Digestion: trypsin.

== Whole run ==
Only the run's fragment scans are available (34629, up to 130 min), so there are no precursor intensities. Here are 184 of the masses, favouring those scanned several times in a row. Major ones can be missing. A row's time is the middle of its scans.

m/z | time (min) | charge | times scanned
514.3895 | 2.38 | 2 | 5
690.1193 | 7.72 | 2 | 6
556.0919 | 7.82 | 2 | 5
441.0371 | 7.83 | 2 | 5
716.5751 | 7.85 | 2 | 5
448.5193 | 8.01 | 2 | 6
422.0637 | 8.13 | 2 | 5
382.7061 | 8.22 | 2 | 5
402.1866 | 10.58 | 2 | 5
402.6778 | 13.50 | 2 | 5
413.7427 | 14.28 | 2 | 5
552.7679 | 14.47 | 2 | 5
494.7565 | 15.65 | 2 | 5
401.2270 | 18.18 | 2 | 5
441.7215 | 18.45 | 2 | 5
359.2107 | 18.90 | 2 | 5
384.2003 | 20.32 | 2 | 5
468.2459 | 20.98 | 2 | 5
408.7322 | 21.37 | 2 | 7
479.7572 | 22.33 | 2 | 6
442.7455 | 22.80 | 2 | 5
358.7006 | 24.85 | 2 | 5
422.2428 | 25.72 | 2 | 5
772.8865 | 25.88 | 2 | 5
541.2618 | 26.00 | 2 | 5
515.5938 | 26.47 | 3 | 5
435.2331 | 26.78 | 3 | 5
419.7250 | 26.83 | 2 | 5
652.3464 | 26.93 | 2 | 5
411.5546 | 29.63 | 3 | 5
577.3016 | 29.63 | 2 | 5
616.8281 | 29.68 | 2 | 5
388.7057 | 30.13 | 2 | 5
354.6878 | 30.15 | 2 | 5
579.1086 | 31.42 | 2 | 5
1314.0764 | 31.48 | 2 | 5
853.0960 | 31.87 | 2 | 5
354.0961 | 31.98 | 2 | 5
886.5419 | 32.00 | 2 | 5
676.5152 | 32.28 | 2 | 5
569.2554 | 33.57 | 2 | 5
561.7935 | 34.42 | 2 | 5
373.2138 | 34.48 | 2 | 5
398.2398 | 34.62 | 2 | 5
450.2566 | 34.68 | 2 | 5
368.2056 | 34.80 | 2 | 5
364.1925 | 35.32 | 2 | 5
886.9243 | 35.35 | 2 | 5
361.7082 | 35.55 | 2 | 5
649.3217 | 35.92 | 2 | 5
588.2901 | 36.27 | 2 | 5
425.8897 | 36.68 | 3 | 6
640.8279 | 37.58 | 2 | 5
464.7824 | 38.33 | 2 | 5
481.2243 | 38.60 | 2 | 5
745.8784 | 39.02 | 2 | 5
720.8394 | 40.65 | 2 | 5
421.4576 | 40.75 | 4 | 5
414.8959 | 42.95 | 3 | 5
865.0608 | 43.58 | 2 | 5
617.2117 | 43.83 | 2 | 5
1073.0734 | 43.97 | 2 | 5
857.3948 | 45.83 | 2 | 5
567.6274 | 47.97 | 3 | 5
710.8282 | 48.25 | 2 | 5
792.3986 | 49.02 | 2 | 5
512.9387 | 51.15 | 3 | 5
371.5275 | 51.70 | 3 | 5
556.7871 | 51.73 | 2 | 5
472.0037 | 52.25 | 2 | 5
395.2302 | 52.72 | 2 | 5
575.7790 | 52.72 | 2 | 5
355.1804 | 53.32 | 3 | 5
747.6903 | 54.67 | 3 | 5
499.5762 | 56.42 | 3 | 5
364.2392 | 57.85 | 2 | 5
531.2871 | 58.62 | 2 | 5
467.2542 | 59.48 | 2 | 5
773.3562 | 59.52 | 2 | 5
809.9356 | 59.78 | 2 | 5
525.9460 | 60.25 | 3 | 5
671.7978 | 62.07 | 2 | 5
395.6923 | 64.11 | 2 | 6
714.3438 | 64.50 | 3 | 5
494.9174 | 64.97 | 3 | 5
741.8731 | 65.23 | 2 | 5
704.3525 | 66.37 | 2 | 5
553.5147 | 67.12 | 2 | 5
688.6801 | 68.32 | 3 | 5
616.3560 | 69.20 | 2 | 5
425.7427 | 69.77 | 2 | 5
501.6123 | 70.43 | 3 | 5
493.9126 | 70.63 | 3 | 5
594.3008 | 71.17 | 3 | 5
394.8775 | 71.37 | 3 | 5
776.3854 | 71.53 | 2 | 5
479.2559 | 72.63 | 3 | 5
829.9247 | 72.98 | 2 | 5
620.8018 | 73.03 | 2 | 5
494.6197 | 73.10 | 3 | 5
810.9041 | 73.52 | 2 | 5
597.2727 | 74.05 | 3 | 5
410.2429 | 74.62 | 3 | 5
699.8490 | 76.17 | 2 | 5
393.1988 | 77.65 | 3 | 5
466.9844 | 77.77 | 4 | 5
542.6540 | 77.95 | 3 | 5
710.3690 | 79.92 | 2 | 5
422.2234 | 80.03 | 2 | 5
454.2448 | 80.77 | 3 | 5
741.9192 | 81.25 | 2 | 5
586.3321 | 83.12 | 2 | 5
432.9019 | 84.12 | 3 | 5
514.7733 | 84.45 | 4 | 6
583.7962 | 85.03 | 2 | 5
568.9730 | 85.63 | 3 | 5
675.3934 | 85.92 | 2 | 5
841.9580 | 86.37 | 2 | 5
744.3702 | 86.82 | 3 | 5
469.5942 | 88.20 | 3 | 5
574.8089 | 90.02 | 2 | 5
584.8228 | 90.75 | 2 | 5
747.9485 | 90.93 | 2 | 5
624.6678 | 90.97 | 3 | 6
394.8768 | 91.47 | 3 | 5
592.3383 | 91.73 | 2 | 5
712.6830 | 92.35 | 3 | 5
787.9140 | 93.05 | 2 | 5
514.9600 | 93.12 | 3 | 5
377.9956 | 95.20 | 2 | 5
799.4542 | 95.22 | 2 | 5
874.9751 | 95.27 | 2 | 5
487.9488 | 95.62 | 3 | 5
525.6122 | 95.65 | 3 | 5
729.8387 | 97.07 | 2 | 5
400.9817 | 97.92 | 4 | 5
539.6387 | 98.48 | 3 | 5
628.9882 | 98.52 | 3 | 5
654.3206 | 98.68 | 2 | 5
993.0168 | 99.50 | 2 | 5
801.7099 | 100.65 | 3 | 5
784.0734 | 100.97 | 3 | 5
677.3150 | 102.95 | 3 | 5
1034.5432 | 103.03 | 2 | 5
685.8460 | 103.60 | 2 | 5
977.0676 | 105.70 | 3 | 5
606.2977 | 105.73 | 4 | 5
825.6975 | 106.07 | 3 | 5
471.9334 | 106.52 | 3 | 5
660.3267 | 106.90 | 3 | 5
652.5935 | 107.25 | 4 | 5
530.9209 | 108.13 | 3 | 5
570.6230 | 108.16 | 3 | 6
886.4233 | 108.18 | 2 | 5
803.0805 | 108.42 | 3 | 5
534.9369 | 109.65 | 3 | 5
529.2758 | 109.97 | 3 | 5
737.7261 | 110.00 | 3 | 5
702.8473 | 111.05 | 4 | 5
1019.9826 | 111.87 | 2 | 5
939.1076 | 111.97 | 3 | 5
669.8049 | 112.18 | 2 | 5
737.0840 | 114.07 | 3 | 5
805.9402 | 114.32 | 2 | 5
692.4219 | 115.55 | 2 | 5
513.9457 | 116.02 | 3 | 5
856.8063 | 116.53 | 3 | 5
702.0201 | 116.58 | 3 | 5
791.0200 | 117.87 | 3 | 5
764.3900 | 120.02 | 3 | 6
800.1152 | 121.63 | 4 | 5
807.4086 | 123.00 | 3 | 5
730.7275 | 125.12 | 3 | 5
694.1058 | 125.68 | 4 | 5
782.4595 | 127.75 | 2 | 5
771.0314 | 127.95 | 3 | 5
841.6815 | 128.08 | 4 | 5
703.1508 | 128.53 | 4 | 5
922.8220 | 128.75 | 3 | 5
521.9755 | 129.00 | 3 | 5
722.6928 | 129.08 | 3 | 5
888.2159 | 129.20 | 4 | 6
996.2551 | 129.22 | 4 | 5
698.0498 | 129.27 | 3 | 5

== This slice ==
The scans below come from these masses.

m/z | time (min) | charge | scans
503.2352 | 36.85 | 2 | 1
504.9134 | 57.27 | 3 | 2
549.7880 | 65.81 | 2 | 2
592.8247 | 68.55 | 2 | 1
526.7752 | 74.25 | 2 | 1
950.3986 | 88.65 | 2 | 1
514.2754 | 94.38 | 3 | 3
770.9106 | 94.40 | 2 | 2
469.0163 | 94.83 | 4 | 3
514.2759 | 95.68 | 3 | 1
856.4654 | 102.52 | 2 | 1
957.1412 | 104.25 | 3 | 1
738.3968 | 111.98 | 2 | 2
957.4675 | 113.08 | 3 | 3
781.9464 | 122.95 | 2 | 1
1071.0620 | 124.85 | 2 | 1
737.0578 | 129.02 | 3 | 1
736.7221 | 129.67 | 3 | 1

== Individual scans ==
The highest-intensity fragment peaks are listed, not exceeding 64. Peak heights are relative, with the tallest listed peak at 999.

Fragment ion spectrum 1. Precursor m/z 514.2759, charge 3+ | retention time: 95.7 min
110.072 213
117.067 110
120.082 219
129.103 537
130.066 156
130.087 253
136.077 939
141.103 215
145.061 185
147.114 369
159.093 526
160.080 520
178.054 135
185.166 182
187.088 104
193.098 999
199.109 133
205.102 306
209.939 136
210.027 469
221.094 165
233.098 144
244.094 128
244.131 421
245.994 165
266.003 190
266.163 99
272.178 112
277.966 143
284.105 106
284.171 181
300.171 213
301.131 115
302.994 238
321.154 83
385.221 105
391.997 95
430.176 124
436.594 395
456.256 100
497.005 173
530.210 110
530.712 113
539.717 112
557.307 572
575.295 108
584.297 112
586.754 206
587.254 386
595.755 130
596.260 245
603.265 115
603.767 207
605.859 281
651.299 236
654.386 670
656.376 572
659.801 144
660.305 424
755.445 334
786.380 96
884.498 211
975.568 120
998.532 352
Putative peptide: SGVLWNEVVTATHK (secure)
What each peak is: 557.307 is y5; 656.376 is y6; 129.103 is y1-18; 159.093 is immonium W; 244.131 is b3; 147.114 is y1; 998.532 is y9; 755.445 is y7; 130.087 is y1-17; 110.072 is immonium H; 145.061 is b2; 284.171 is y2; 430.176 is internal WNE; 584.297 is y10-17^2; 117.067 is a2; 385.221 is y3; 456.256 is y4; 266.163 is y2-18; 786.380 is b7

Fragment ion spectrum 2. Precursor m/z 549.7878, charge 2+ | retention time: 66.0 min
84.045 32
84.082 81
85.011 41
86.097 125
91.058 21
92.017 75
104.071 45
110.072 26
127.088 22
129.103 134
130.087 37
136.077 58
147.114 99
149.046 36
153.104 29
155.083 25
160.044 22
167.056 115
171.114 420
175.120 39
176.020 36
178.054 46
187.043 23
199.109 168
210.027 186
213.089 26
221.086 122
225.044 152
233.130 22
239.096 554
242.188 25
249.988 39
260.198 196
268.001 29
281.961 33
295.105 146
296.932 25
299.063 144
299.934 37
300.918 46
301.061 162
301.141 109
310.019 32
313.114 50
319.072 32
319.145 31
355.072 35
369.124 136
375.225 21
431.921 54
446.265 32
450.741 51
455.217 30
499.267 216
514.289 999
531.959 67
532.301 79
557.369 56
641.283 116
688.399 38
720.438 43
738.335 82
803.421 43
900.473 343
Putative peptide: TPPDLEADIK (secure)
What each peak is: 171.114 is a2; 900.473 is y8; 499.267 is y9^2; 260.198 is y2; 199.109 is b2; 129.103 is y1-18; 86.097 is immonium L/I; 641.283 is internal PDLEAD; 147.114 is y1; 84.082 is immonium K-17; 450.741 is y8^2; 803.421 is y7; 688.399 is y6; 130.087 is y1-17; 446.265 is y4; 84.045 is immonium E-18; 455.217 is internal PDLE; 242.188 is y2-18; 375.225 is y3

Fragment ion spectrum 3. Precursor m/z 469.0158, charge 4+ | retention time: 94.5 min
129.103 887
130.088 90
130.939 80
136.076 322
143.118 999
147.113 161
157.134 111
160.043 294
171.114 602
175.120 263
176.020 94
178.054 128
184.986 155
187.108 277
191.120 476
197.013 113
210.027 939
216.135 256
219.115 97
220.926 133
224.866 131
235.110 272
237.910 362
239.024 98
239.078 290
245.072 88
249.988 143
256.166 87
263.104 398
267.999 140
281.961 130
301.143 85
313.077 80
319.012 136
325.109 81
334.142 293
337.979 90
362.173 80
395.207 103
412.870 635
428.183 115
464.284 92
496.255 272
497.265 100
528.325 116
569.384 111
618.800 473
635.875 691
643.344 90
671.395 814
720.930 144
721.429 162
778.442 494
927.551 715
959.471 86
Putative peptide: VAFDVAGASKPAIEKIEK (probable)
What each peak is: 143.118 is a2; 129.103 is y1-18; 671.395 is y13^2; 927.551 is y8; 635.875 is y12^2; 171.114 is b2; 778.442 is y15^2; 334.142 is internal AFD; 216.135 is y5^3; 721.429 is y14^2 isotope; 147.113 is y1; 720.930 is y14^2; 528.325 is y9^2; 464.284 is y8^2; 130.088 is y1-17; 362.173 is internal FDV

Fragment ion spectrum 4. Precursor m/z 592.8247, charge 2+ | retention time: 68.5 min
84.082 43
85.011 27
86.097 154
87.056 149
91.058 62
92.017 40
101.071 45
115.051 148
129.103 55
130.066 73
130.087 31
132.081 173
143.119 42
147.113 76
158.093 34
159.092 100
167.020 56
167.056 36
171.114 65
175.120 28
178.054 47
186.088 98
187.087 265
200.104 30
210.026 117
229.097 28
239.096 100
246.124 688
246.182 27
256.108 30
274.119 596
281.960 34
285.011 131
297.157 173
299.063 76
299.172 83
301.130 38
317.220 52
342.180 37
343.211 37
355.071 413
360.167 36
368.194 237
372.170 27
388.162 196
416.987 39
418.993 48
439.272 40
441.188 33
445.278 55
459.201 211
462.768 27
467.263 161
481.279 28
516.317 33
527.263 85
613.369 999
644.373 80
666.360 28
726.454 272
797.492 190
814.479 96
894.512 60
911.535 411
Putative peptide: SWNALPAQAVK (secure)
What each peak is: 613.369 is y6; 246.124 is a2; 274.119 is b2; 911.535 is y9; 726.454 is y7; 368.194 is internal PAQA; 459.201 is b4; 388.162 is b3; 797.492 is y8; 297.157 is internal PAQ; 467.263 is internal PAQAV; 86.097 is immonium L/I; 87.056 is immonium N; 159.092 is immonium W; 186.088 is internal NA; 299.172 is internal NAL; 147.113 is y1; 171.114 is internal AV; 894.512 is y9-17; 129.103 is y1-18; 445.278 is y4; 317.220 is y3; 101.071 is immonium Q; 84.082 is immonium K-17; 143.119 is internal AV-28; 301.130 is internal WN; 360.167 is a3; 158.093 is internal NA-28; 441.188 is b4-18; 516.317 is y5; 130.087 is y1-17; 200.104 is internal AQ; 256.108 is b2-18; 246.182 is y2; 372.170 is internal WNA

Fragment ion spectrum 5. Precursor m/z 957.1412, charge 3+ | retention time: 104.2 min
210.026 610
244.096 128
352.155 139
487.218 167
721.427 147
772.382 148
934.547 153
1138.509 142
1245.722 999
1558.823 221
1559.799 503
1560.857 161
Putative peptide: ATNEAPEGANGNGNAQQPTLNVLAQYVK (uncertain)
What each peak is: 1245.722 is y11; 487.218 is b5; 934.547 is y8; 721.427 is y6

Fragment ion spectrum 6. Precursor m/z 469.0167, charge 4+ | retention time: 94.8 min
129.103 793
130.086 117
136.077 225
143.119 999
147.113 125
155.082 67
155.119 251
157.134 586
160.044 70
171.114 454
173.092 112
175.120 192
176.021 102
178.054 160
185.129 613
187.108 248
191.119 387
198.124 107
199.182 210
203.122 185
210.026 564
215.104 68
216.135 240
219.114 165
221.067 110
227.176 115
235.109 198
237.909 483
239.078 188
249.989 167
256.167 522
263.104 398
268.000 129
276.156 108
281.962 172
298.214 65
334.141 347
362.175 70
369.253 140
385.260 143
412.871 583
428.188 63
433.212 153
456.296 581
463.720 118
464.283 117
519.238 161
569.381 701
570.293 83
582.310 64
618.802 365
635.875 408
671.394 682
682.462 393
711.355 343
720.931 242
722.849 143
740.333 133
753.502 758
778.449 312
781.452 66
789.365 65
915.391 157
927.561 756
Same precursor as scan 3 and at about the same time. Recurring here: scan 3's y1, y5^3, y8, y8^2, y12^2, y13^2, y14^2 and y15^2.
Putative peptide: VAFDVAGASKPAIEKIEK (probable)
What each peak is: 143.119 is a2; 129.103 is y1-18; 927.561 is y8; 671.394 is y13^2; 171.114 is b2; 635.875 is y12^2; 334.141 is internal AFD; 778.449 is y15^2; 720.931 is y14^2; 216.135 is y5^3; 433.212 is b4; 147.113 is y1; 464.283 is y8^2; 130.086 is y1-17; 276.156 is y2; 362.175 is internal FDV

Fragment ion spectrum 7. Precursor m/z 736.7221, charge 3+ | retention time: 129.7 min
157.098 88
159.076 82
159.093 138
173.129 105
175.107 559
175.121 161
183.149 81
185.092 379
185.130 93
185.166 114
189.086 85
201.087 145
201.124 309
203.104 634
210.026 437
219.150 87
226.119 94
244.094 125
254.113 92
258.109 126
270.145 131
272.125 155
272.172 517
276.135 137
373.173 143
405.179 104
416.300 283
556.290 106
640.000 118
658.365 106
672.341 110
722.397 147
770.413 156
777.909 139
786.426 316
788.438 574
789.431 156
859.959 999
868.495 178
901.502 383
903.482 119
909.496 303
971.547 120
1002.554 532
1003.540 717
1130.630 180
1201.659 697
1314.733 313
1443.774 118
Putative peptide: TTSTVFQELAQTIQEDLRK (secure)
What each peak is: 859.959 is y14^2; 1003.540 is y17^2; 1201.659 is y10; 203.104 is b2; 788.438 is y6; 175.107 is a2; 1002.554 is y8; 901.502 is y7; 185.092 is b2-18; 786.426 is y13^2; 1314.733 is y11; 201.124 is internal TV; 909.496 is y15^2; 416.300 is y3; 1130.630 is y9; 770.413 is y6-18; 272.125 is b3-18; 722.397 is y12^2; 373.173 is b4-18; 777.909 is y13-17^2; 276.135 is internal FQ; 258.109 is internal QE; 1443.774 is y12; 173.129 is internal TV-28; 405.179 is internal FQE; 185.130 is internal LA; 189.086 is internal TS

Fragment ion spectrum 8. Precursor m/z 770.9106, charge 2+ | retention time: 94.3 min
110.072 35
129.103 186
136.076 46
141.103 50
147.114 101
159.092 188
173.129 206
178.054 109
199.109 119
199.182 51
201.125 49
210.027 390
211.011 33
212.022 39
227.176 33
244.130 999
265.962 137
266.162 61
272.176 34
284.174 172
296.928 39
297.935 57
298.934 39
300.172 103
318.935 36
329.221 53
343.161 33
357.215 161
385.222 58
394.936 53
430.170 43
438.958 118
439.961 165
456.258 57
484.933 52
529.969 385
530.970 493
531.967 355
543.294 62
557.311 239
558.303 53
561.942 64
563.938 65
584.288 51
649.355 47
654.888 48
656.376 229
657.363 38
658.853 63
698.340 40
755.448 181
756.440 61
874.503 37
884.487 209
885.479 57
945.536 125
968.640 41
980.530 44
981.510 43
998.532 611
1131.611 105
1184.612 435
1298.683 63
The same neutral mass as scan 1, at another charge. Shared peaks include scan 1's y1, y2, y3, y4, y5, y6, y7 and y9.
Putative peptide: SGVLWNEVVTATHK (secure)
What each peak is: 244.130 is b3; 998.532 is y9; 1184.612 is y10; 557.311 is y5; 656.376 is y6; 884.487 is y8; 173.129 is internal VT-28; 159.092 is immonium W; 129.103 is y1-18; 755.448 is y7; 284.174 is y2; 357.215 is b4; 300.172 is internal LW; 147.114 is y1; 543.294 is b5; 266.162 is y2-18; 385.222 is y3; 456.258 is y4; 329.221 is a4; 201.125 is internal VT; 649.355 is y11^2; 980.530 is y9-18; 981.510 is y9-17; 110.072 is immonium H; 272.176 is internal LW-28; 343.161 is internal NEV

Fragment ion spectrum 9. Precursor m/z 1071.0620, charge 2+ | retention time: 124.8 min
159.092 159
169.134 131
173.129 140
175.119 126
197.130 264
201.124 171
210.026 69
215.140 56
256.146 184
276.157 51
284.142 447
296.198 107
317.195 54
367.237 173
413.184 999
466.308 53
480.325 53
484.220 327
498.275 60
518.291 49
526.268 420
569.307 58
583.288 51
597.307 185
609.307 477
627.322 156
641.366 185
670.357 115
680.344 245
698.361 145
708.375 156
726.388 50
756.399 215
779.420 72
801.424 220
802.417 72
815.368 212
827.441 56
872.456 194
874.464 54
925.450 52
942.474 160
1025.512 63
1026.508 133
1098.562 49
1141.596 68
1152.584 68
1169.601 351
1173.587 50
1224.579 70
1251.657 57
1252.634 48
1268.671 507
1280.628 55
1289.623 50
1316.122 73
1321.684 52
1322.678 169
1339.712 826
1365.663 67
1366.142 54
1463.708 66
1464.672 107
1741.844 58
Putative peptide: GIDKNLDWQVVAPWEITVG isolated at M+1 (probable)
What each peak is: 413.184 is internal PWE; 1339.712 is b12; 1268.671 is b11; 526.268 is internal PWEI; 1169.601 is b10; 484.220 is internal APWE; 801.424 is y7; 756.399 is b7; 872.456 is y8; 641.366 is b6; 367.237 is internal VVAP; 1322.678 is b12-17; 942.474 is b8; 159.092 is immonium W; 627.322 is internal PWEIT; 670.357 is b12^2; 1152.584 is b10-17; 925.450 is b8-17; 276.157 is y3; 726.388 is internal PWEITV; 518.291 is y5

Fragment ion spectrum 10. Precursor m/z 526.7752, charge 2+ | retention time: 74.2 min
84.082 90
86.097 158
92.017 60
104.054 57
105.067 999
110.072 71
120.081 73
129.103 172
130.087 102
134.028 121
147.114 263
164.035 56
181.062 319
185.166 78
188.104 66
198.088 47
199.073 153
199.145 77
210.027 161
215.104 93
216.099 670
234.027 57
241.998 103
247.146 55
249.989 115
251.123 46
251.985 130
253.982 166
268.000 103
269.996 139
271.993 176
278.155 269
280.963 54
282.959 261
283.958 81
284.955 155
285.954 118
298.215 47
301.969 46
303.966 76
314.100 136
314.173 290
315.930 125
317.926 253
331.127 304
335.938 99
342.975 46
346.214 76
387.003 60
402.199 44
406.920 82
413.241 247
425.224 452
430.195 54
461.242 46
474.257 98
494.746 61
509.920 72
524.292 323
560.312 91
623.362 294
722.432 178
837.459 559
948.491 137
Putative peptide: SQDVVVFMK (secure)
What each peak is: 216.099 is b2; 837.459 is y7; 425.224 is y3; 524.292 is y4; 331.127 is b3; 623.362 is y5; 314.173 is internal DVV; 278.155 is y2; 147.114 is y1; 413.241 is internal DVVV; 722.432 is y6; 129.103 is y1-18; 199.073 is b2-17; 948.491 is y8-17; 314.100 is b3-17; 130.087 is y1-17; 474.257 is y8-18^2; 215.104 is internal DV; 84.082 is immonium K-17; 199.145 is internal VV; 346.214 is internal VVF; 120.081 is immonium F; 188.104 is a2; 104.054 is immonium M; 247.146 is internal VF; 430.195 is b4; 198.088 is b2-18; 298.215 is internal VVV; 402.199 is a4

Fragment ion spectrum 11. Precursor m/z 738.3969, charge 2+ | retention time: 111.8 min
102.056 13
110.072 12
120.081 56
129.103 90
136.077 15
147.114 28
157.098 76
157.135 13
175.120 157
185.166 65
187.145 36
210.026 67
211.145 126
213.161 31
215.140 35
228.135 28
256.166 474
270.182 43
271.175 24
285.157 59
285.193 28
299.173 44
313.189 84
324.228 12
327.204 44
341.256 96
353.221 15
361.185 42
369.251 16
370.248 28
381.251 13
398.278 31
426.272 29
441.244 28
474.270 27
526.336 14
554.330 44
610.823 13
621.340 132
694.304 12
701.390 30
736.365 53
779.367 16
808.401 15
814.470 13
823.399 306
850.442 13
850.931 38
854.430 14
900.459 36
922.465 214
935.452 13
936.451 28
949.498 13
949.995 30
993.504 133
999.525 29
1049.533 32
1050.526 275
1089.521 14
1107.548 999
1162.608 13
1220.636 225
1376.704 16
Putative peptide: VGVIGGAVSDFIADR (secure)
What each peak is: 1107.548 is y11; 256.166 is b3; 823.399 is y7; 1050.526 is y10; 1220.636 is y12; 922.465 is y8; 175.120 is y1; 993.504 is y9; 621.340 is y5; 341.256 is a4; 129.103 is a2; 157.098 is b2; 185.166 is internal VI-28; 285.157 is internal GGAV; 120.081 is immonium F; 736.365 is y6; 327.204 is internal GVIG; 554.330 is b7; 299.173 is internal IGGA; 270.182 is internal GVI; 361.185 is y3; 213.161 is internal VI; 398.278 is a5; 426.272 is b5; 228.135 is internal IGG; 474.270 is y4; 369.251 is b4; 526.336 is a7; 610.823 is y12^2

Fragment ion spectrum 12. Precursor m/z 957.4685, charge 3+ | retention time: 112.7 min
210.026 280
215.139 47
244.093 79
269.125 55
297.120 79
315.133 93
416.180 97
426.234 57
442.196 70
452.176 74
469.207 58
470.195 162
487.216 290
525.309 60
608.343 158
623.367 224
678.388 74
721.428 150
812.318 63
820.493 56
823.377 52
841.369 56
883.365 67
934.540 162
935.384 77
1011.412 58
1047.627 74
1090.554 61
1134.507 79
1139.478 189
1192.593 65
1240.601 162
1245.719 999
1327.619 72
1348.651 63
Putative peptide: ATNEAPEGANGN(deam)GNAQQPTLNVLAQYVK (uncertain); alternatively ATNEAPEGAN(deam)GNGNAQQPTLNVLAQYVK (outside chance); alternatively ATNEAPEGANGNGN(deam)AQQPTLNVLAQYVK (outside chance)
What each peak is (first sequence): 1245.719 is y11; 487.216 is b5; 623.367 is y11^2; 470.195 is b5-17; 934.540 is y8; 608.343 is y5; 721.428 is y6; 416.180 is b4; 315.133 is internal NEA; 244.093 is internal NE; 297.120 is internal NEA-18; 1047.627 is y9; 678.388 is y12-18^2; 1192.593 is y23^2; 525.309 is internal PTLNV; 469.207 is b5-18; 426.234 is internal PTLN; 820.493 is y7; 841.369 is b9; 269.125 is b3-18; 215.139 is internal TL

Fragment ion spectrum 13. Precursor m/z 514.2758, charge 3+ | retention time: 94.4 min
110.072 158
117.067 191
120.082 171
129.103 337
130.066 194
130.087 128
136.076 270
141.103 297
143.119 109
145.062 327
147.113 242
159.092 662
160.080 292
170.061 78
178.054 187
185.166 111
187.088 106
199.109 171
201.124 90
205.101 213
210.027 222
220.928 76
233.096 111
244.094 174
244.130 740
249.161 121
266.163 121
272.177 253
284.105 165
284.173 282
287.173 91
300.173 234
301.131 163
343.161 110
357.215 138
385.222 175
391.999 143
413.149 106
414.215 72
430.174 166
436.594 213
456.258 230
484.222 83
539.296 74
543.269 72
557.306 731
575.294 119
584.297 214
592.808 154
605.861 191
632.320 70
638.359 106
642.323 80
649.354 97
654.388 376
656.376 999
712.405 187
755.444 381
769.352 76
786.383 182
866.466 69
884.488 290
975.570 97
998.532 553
The same precursor as scan 1. The peaks in common include scan 1's y1, y2, y3, y4, y5, y6, y7 and y9.
Putative peptide: SGVLWNEVVTATHK (secure)
What each peak is: 656.376 is y6; 244.130 is b3; 557.306 is y5; 159.092 is immonium W; 998.532 is y9; 755.444 is y7; 129.103 is y1-18; 145.062 is b2; 884.488 is y8; 284.173 is y2; 272.177 is internal LW-28; 147.113 is y1; 300.173 is internal LW; 456.258 is y4; 584.297 is y10-17^2; 117.067 is a2; 786.383 is b7; 385.222 is y3; 244.094 is internal NE; 430.174 is internal WNE; 301.131 is internal WN; 110.072 is immonium H; 592.808 is y10^2; 357.215 is b4; 130.087 is y1-17; 266.163 is y2-18; 343.161 is internal NEV; 638.359 is y6-18; 649.354 is y11^2; 201.124 is internal VT; 769.352 is b7-17; 539.296 is y5-18; 414.215 is internal LWN

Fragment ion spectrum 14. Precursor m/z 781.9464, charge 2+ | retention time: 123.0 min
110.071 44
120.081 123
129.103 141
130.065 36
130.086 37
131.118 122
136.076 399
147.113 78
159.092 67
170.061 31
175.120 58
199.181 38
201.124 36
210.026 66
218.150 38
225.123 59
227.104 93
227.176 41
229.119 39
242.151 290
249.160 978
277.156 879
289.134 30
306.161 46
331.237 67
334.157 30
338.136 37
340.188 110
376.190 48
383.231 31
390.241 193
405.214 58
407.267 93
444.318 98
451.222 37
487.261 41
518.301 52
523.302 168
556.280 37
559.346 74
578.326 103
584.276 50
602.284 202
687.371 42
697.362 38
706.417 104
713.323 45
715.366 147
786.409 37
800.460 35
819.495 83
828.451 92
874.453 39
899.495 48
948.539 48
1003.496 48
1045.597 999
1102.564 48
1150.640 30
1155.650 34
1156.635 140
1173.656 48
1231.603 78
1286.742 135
Putative peptide: YILQPEIFDILAK (secure)
What each peak is: 1045.597 is y9; 249.160 is a2; 277.156 is b2; 136.076 is immonium Y; 242.151 is internal LQ; 602.284 is internal PEIFD; 390.241 is b3; 523.302 is y9^2; 715.366 is internal PEIFDI; 129.103 is y1-18; 1156.635 is y10-17; 1286.742 is y11; 120.081 is immonium F; 340.188 is internal PEI; 706.417 is y6; 578.326 is y10-18^2; 444.318 is y4; 227.104 is internal PE; 819.495 is y7; 147.113 is y1; 559.346 is y5; 331.237 is y3; 518.301 is b4; 376.190 is internal IFD; 948.539 is y8; 1173.656 is y10; 227.176 is internal IL; 229.119 is internal DI; 218.150 is y2; 199.181 is internal IL-28; 130.086 is y1-17; 201.124 is y2-17; 1155.650 is y10-18

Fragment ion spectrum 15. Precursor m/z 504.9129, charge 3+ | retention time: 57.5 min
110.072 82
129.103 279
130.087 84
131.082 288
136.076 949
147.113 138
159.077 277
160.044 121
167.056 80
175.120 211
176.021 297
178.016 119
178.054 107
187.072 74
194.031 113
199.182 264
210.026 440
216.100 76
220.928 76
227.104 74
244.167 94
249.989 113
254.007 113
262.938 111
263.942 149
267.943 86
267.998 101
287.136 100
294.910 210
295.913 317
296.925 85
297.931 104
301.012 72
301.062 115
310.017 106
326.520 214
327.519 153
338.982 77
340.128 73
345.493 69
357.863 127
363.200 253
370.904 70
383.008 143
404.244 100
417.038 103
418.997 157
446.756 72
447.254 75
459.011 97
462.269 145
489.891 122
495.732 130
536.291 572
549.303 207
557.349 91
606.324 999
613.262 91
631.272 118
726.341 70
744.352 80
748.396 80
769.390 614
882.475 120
Putative peptide: SAGETGQLYGSVSTR (secure)
What each peak is: 606.324 is y6; 136.076 is immonium Y; 769.390 is y7; 131.082 is a2; 159.077 is b2; 363.200 is y3; 175.120 is y1; 549.303 is y5; 462.269 is y4; 882.475 is y8; 631.272 is b7; 287.136 is internal TGQ; 613.262 is b7-18; 744.352 is b8; 216.100 is b3; 726.341 is b8-18

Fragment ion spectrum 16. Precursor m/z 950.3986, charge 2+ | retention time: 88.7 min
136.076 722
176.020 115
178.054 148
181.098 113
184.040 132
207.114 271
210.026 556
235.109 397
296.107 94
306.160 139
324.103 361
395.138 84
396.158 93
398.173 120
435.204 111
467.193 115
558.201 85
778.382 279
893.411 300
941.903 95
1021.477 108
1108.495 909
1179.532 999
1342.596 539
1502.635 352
Putative peptide: AYYC(cam)YASQDELTEMR (secure)
What each peak is: 1179.532 is y10; 1108.495 is y9; 136.076 is immonium Y; 1342.596 is y11; 235.109 is b2; 324.103 is internal YC(cam); 1502.635 is y12; 893.411 is y7; 778.382 is y6; 207.114 is a2; 306.160 is y2; 398.173 is b3; 435.204 is y3; 1021.477 is y8; 941.903 is prec-17^2; 296.107 is internal YC(cam)-28; 558.201 is b4; 395.138 is internal C(cam)YA

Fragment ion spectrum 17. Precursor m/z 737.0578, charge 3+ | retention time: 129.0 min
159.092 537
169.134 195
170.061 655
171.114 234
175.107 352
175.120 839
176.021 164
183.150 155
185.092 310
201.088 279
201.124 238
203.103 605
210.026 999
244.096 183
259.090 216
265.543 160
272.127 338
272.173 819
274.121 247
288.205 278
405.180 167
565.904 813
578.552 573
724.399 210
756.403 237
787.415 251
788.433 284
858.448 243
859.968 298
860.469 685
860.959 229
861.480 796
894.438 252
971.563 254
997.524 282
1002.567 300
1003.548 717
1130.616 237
Putative peptide: TTSTVFQELAQTIQEDLRK isolated at M+1 (probable)
What each peak is: 1003.548 is y17^2; 860.469 is y14^2 isotope; 203.103 is b2; 175.107 is a2; 272.127 is b3-18; 185.092 is b2-18; 1002.567 is y8; 859.968 is y14^2; 788.433 is y6; 894.438 is b8; 1130.616 is y9; 405.180 is internal FQE

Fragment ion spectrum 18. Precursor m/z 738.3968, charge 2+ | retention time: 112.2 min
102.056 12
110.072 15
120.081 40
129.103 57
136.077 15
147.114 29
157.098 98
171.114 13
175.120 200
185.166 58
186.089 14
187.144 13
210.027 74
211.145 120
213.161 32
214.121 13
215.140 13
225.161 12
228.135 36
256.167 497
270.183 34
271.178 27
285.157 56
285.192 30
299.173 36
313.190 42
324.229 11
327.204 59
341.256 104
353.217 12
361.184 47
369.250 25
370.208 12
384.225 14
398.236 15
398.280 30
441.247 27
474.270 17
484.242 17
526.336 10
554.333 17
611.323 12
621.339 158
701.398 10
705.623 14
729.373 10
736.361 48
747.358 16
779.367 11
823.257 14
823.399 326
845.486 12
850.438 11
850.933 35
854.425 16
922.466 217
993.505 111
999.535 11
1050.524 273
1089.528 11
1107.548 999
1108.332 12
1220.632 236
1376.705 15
Same precursor as scan 11 and at about the same time. The peaks in common include that scan's y5, y6, y7, y8, y9, y10, y11 and y12.
Putative peptide: VGVIGGAVSDFIADR (secure)
What each peak is: 1107.548 is y11; 256.167 is b3; 823.399 is y7; 1050.524 is y10; 1220.632 is y12; 922.466 is y8; 175.120 is y1; 621.339 is y5; 993.505 is y9; 341.256 is a4; 157.098 is b2; 327.204 is internal GVIG; 185.166 is internal VI-28; 129.103 is a2; 285.157 is internal GGAV; 736.361 is y6; 361.184 is y3; 120.081 is immonium F; 299.173 is internal IGGA; 228.135 is internal IGG; 270.183 is internal GVI; 213.161 is internal VI; 369.250 is b4; 474.270 is y4; 554.333 is b7; 186.089 is internal GGA; 171.114 is internal IG; 1089.528 is y11-18; 526.336 is a7

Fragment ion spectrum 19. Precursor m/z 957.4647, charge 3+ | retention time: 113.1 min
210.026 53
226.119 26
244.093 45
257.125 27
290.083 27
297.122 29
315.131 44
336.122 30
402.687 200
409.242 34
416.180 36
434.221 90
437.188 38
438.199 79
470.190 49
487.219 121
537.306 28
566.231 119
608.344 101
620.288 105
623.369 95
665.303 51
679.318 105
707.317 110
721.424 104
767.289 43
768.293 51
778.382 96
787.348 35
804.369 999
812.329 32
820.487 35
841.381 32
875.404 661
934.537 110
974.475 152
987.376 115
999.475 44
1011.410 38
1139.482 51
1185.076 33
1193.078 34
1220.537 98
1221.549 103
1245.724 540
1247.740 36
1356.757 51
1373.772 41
Putative peptide: ATNEAPEGANGN(deam)GNAQQPTLNVLAQYVK (uncertain); alternatively ATNEAPEGAN(deam)GNGNAQQPTLNVLAQYVK (uncertain); alternatively ATNEAPEGANGNGN(deam)AQQPTLNVLAQYVK (outside chance)
What each peak is (first sequence): 1245.724 is y11; 487.219 is b5; 934.537 is y8; 721.424 is y6; 608.344 is y5; 623.369 is y11^2; 1356.757 is y12-17; 470.190 is b5-17; 315.131 is internal NEA; 1373.772 is y12; 416.180 is b4; 820.487 is y7; 409.242 is y3; 841.381 is b9; 297.122 is internal NEA-18; 537.306 is y4

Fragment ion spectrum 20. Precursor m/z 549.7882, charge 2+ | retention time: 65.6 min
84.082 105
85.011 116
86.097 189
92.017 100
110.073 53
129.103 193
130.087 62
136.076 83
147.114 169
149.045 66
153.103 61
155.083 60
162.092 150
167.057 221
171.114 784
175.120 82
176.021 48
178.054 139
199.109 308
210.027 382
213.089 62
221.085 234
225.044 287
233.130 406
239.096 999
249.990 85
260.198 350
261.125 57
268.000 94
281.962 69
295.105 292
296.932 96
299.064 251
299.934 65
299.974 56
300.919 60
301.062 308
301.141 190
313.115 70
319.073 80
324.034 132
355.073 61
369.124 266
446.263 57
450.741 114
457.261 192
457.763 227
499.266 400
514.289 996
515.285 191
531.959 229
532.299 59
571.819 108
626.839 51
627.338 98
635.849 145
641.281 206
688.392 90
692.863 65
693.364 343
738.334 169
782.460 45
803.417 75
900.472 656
Same precursor as scan 2 and at about the same time. Recurring here: that scan's y1, y2, y4, y6, y7, y8, y8^2 and y9^2.
Putative peptide: TPPDLEADIK (secure)
What each peak is: 171.114 is a2; 900.472 is y8; 499.266 is y9^2; 260.198 is y2; 199.109 is b2; 641.281 is internal PDLEAD; 129.103 is y1-18; 86.097 is immonium L/I; 147.114 is y1; 450.741 is y8^2; 84.082 is immonium K-17; 688.392 is y6; 803.417 is y7; 130.087 is y1-17; 446.263 is y4

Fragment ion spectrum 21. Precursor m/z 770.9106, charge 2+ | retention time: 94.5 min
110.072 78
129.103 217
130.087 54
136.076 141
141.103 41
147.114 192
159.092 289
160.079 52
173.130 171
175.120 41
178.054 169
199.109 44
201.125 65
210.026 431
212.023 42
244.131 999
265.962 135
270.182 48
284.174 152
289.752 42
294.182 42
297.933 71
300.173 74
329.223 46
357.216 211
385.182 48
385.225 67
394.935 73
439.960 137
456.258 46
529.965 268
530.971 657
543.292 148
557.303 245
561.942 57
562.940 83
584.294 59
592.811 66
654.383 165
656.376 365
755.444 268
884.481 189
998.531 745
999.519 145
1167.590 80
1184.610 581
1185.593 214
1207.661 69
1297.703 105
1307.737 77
The same precursor as scan 8 and at about the same time. Shared peaks include that scan's y3, y4, y5, y6, y7, y8, y9 and y10.
Putative peptide: SGVLWNEVVTATHK (secure)
What each peak is: 244.131 is b3; 998.531 is y9; 1184.610 is y10; 656.376 is y6; 159.092 is immonium W; 755.444 is y7; 557.303 is y5; 129.103 is y1-18; 357.216 is b4; 147.114 is y1; 884.481 is y8; 173.130 is internal VT-28; 284.174 is y2; 543.292 is b5; 1297.703 is y11; 1167.590 is y10-17; 110.072 is immonium H; 300.173 is internal LW; 385.225 is y3; 592.811 is y10^2; 201.125 is internal VT; 584.294 is y10-17^2; 130.087 is y1-17; 270.182 is internal GVL; 456.258 is y4; 329.223 is a4

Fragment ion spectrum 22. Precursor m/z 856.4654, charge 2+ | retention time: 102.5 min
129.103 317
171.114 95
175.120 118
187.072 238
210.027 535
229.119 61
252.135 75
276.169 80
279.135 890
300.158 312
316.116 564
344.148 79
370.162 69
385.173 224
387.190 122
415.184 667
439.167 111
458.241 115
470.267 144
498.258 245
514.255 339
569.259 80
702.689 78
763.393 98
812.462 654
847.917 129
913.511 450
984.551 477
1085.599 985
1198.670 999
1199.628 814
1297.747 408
Putative peptide: ADEVVITATPELANLR (secure)
What each peak is: 1198.670 is y11; 1085.599 is y10; 415.184 is b4; 812.462 is y7; 316.116 is b3; 984.551 is y9; 913.511 is y8; 1297.747 is y12; 514.255 is b5; 187.072 is b2; 387.190 is a4; 175.120 is y1; 344.148 is internal DEV; 229.119 is internal EV

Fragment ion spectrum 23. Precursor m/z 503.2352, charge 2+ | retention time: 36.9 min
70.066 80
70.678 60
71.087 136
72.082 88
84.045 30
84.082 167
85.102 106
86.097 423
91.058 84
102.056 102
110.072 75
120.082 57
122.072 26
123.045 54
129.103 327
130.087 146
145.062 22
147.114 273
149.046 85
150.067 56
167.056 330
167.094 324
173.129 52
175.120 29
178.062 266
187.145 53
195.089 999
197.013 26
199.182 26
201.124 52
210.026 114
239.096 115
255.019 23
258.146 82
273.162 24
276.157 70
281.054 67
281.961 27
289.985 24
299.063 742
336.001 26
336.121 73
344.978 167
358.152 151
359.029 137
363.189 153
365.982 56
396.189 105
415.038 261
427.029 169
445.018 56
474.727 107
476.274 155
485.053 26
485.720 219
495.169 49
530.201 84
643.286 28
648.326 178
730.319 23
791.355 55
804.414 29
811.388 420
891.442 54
Putative peptide: GHYGDISEK (secure)
What each peak is: 195.089 is b2; 86.097 is immonium L/I; 811.388 is y7; 129.103 is y1-18; 167.094 is a2; 147.114 is y1; 648.326 is y6; 84.082 is immonium K-17; 476.274 is y4; 363.189 is y3; 358.152 is b3; 130.087 is y1-17; 474.727 is y8^2; 102.056 is immonium E; 530.201 is b5; 258.146 is y2-18; 110.072 is immonium H; 336.121 is internal YGD; 276.157 is y2; 173.129 is internal IS-28; 201.124 is internal IS; 84.045 is immonium E-18; 643.286 is b6; 730.319 is b7

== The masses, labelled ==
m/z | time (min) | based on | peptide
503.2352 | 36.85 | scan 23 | GHYGDISEK
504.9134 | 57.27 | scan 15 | SAGETGQLYGSVSTR
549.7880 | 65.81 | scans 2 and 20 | TPPDLEADIK
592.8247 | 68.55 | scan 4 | SWNALPAQAVK
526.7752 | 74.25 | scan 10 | SQDVVVFMK
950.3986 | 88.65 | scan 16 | AYYC(cam)YASQDELTEMR
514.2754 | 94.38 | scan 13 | SGVLWNEVVTATHK
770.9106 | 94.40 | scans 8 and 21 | SGVLWNEVVTATHK
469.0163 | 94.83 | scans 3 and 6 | VAFDVAGASKPAIEKIEK
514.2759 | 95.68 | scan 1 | SGVLWNEVVTATHK
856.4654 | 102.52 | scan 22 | ADEVVITATPELANLR
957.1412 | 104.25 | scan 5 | ATNEAPEGANGNGNAQQPTLNVLAQYVK (uncertain)
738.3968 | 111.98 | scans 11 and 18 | VGVIGGAVSDFIADR
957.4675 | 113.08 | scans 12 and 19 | ATNEAPEGANGN(deam)GNAQQPTLNVLAQYVK (uncertain)
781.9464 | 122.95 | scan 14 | YILQPEIFDILAK
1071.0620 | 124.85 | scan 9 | GIDKNLDWQVVAPWEITVG isolated at M+1
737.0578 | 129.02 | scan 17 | TTSTVFQELAQTIQEDLRK isolated at M+1
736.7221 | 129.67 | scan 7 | TTSTVFQELAQTIQEDLRK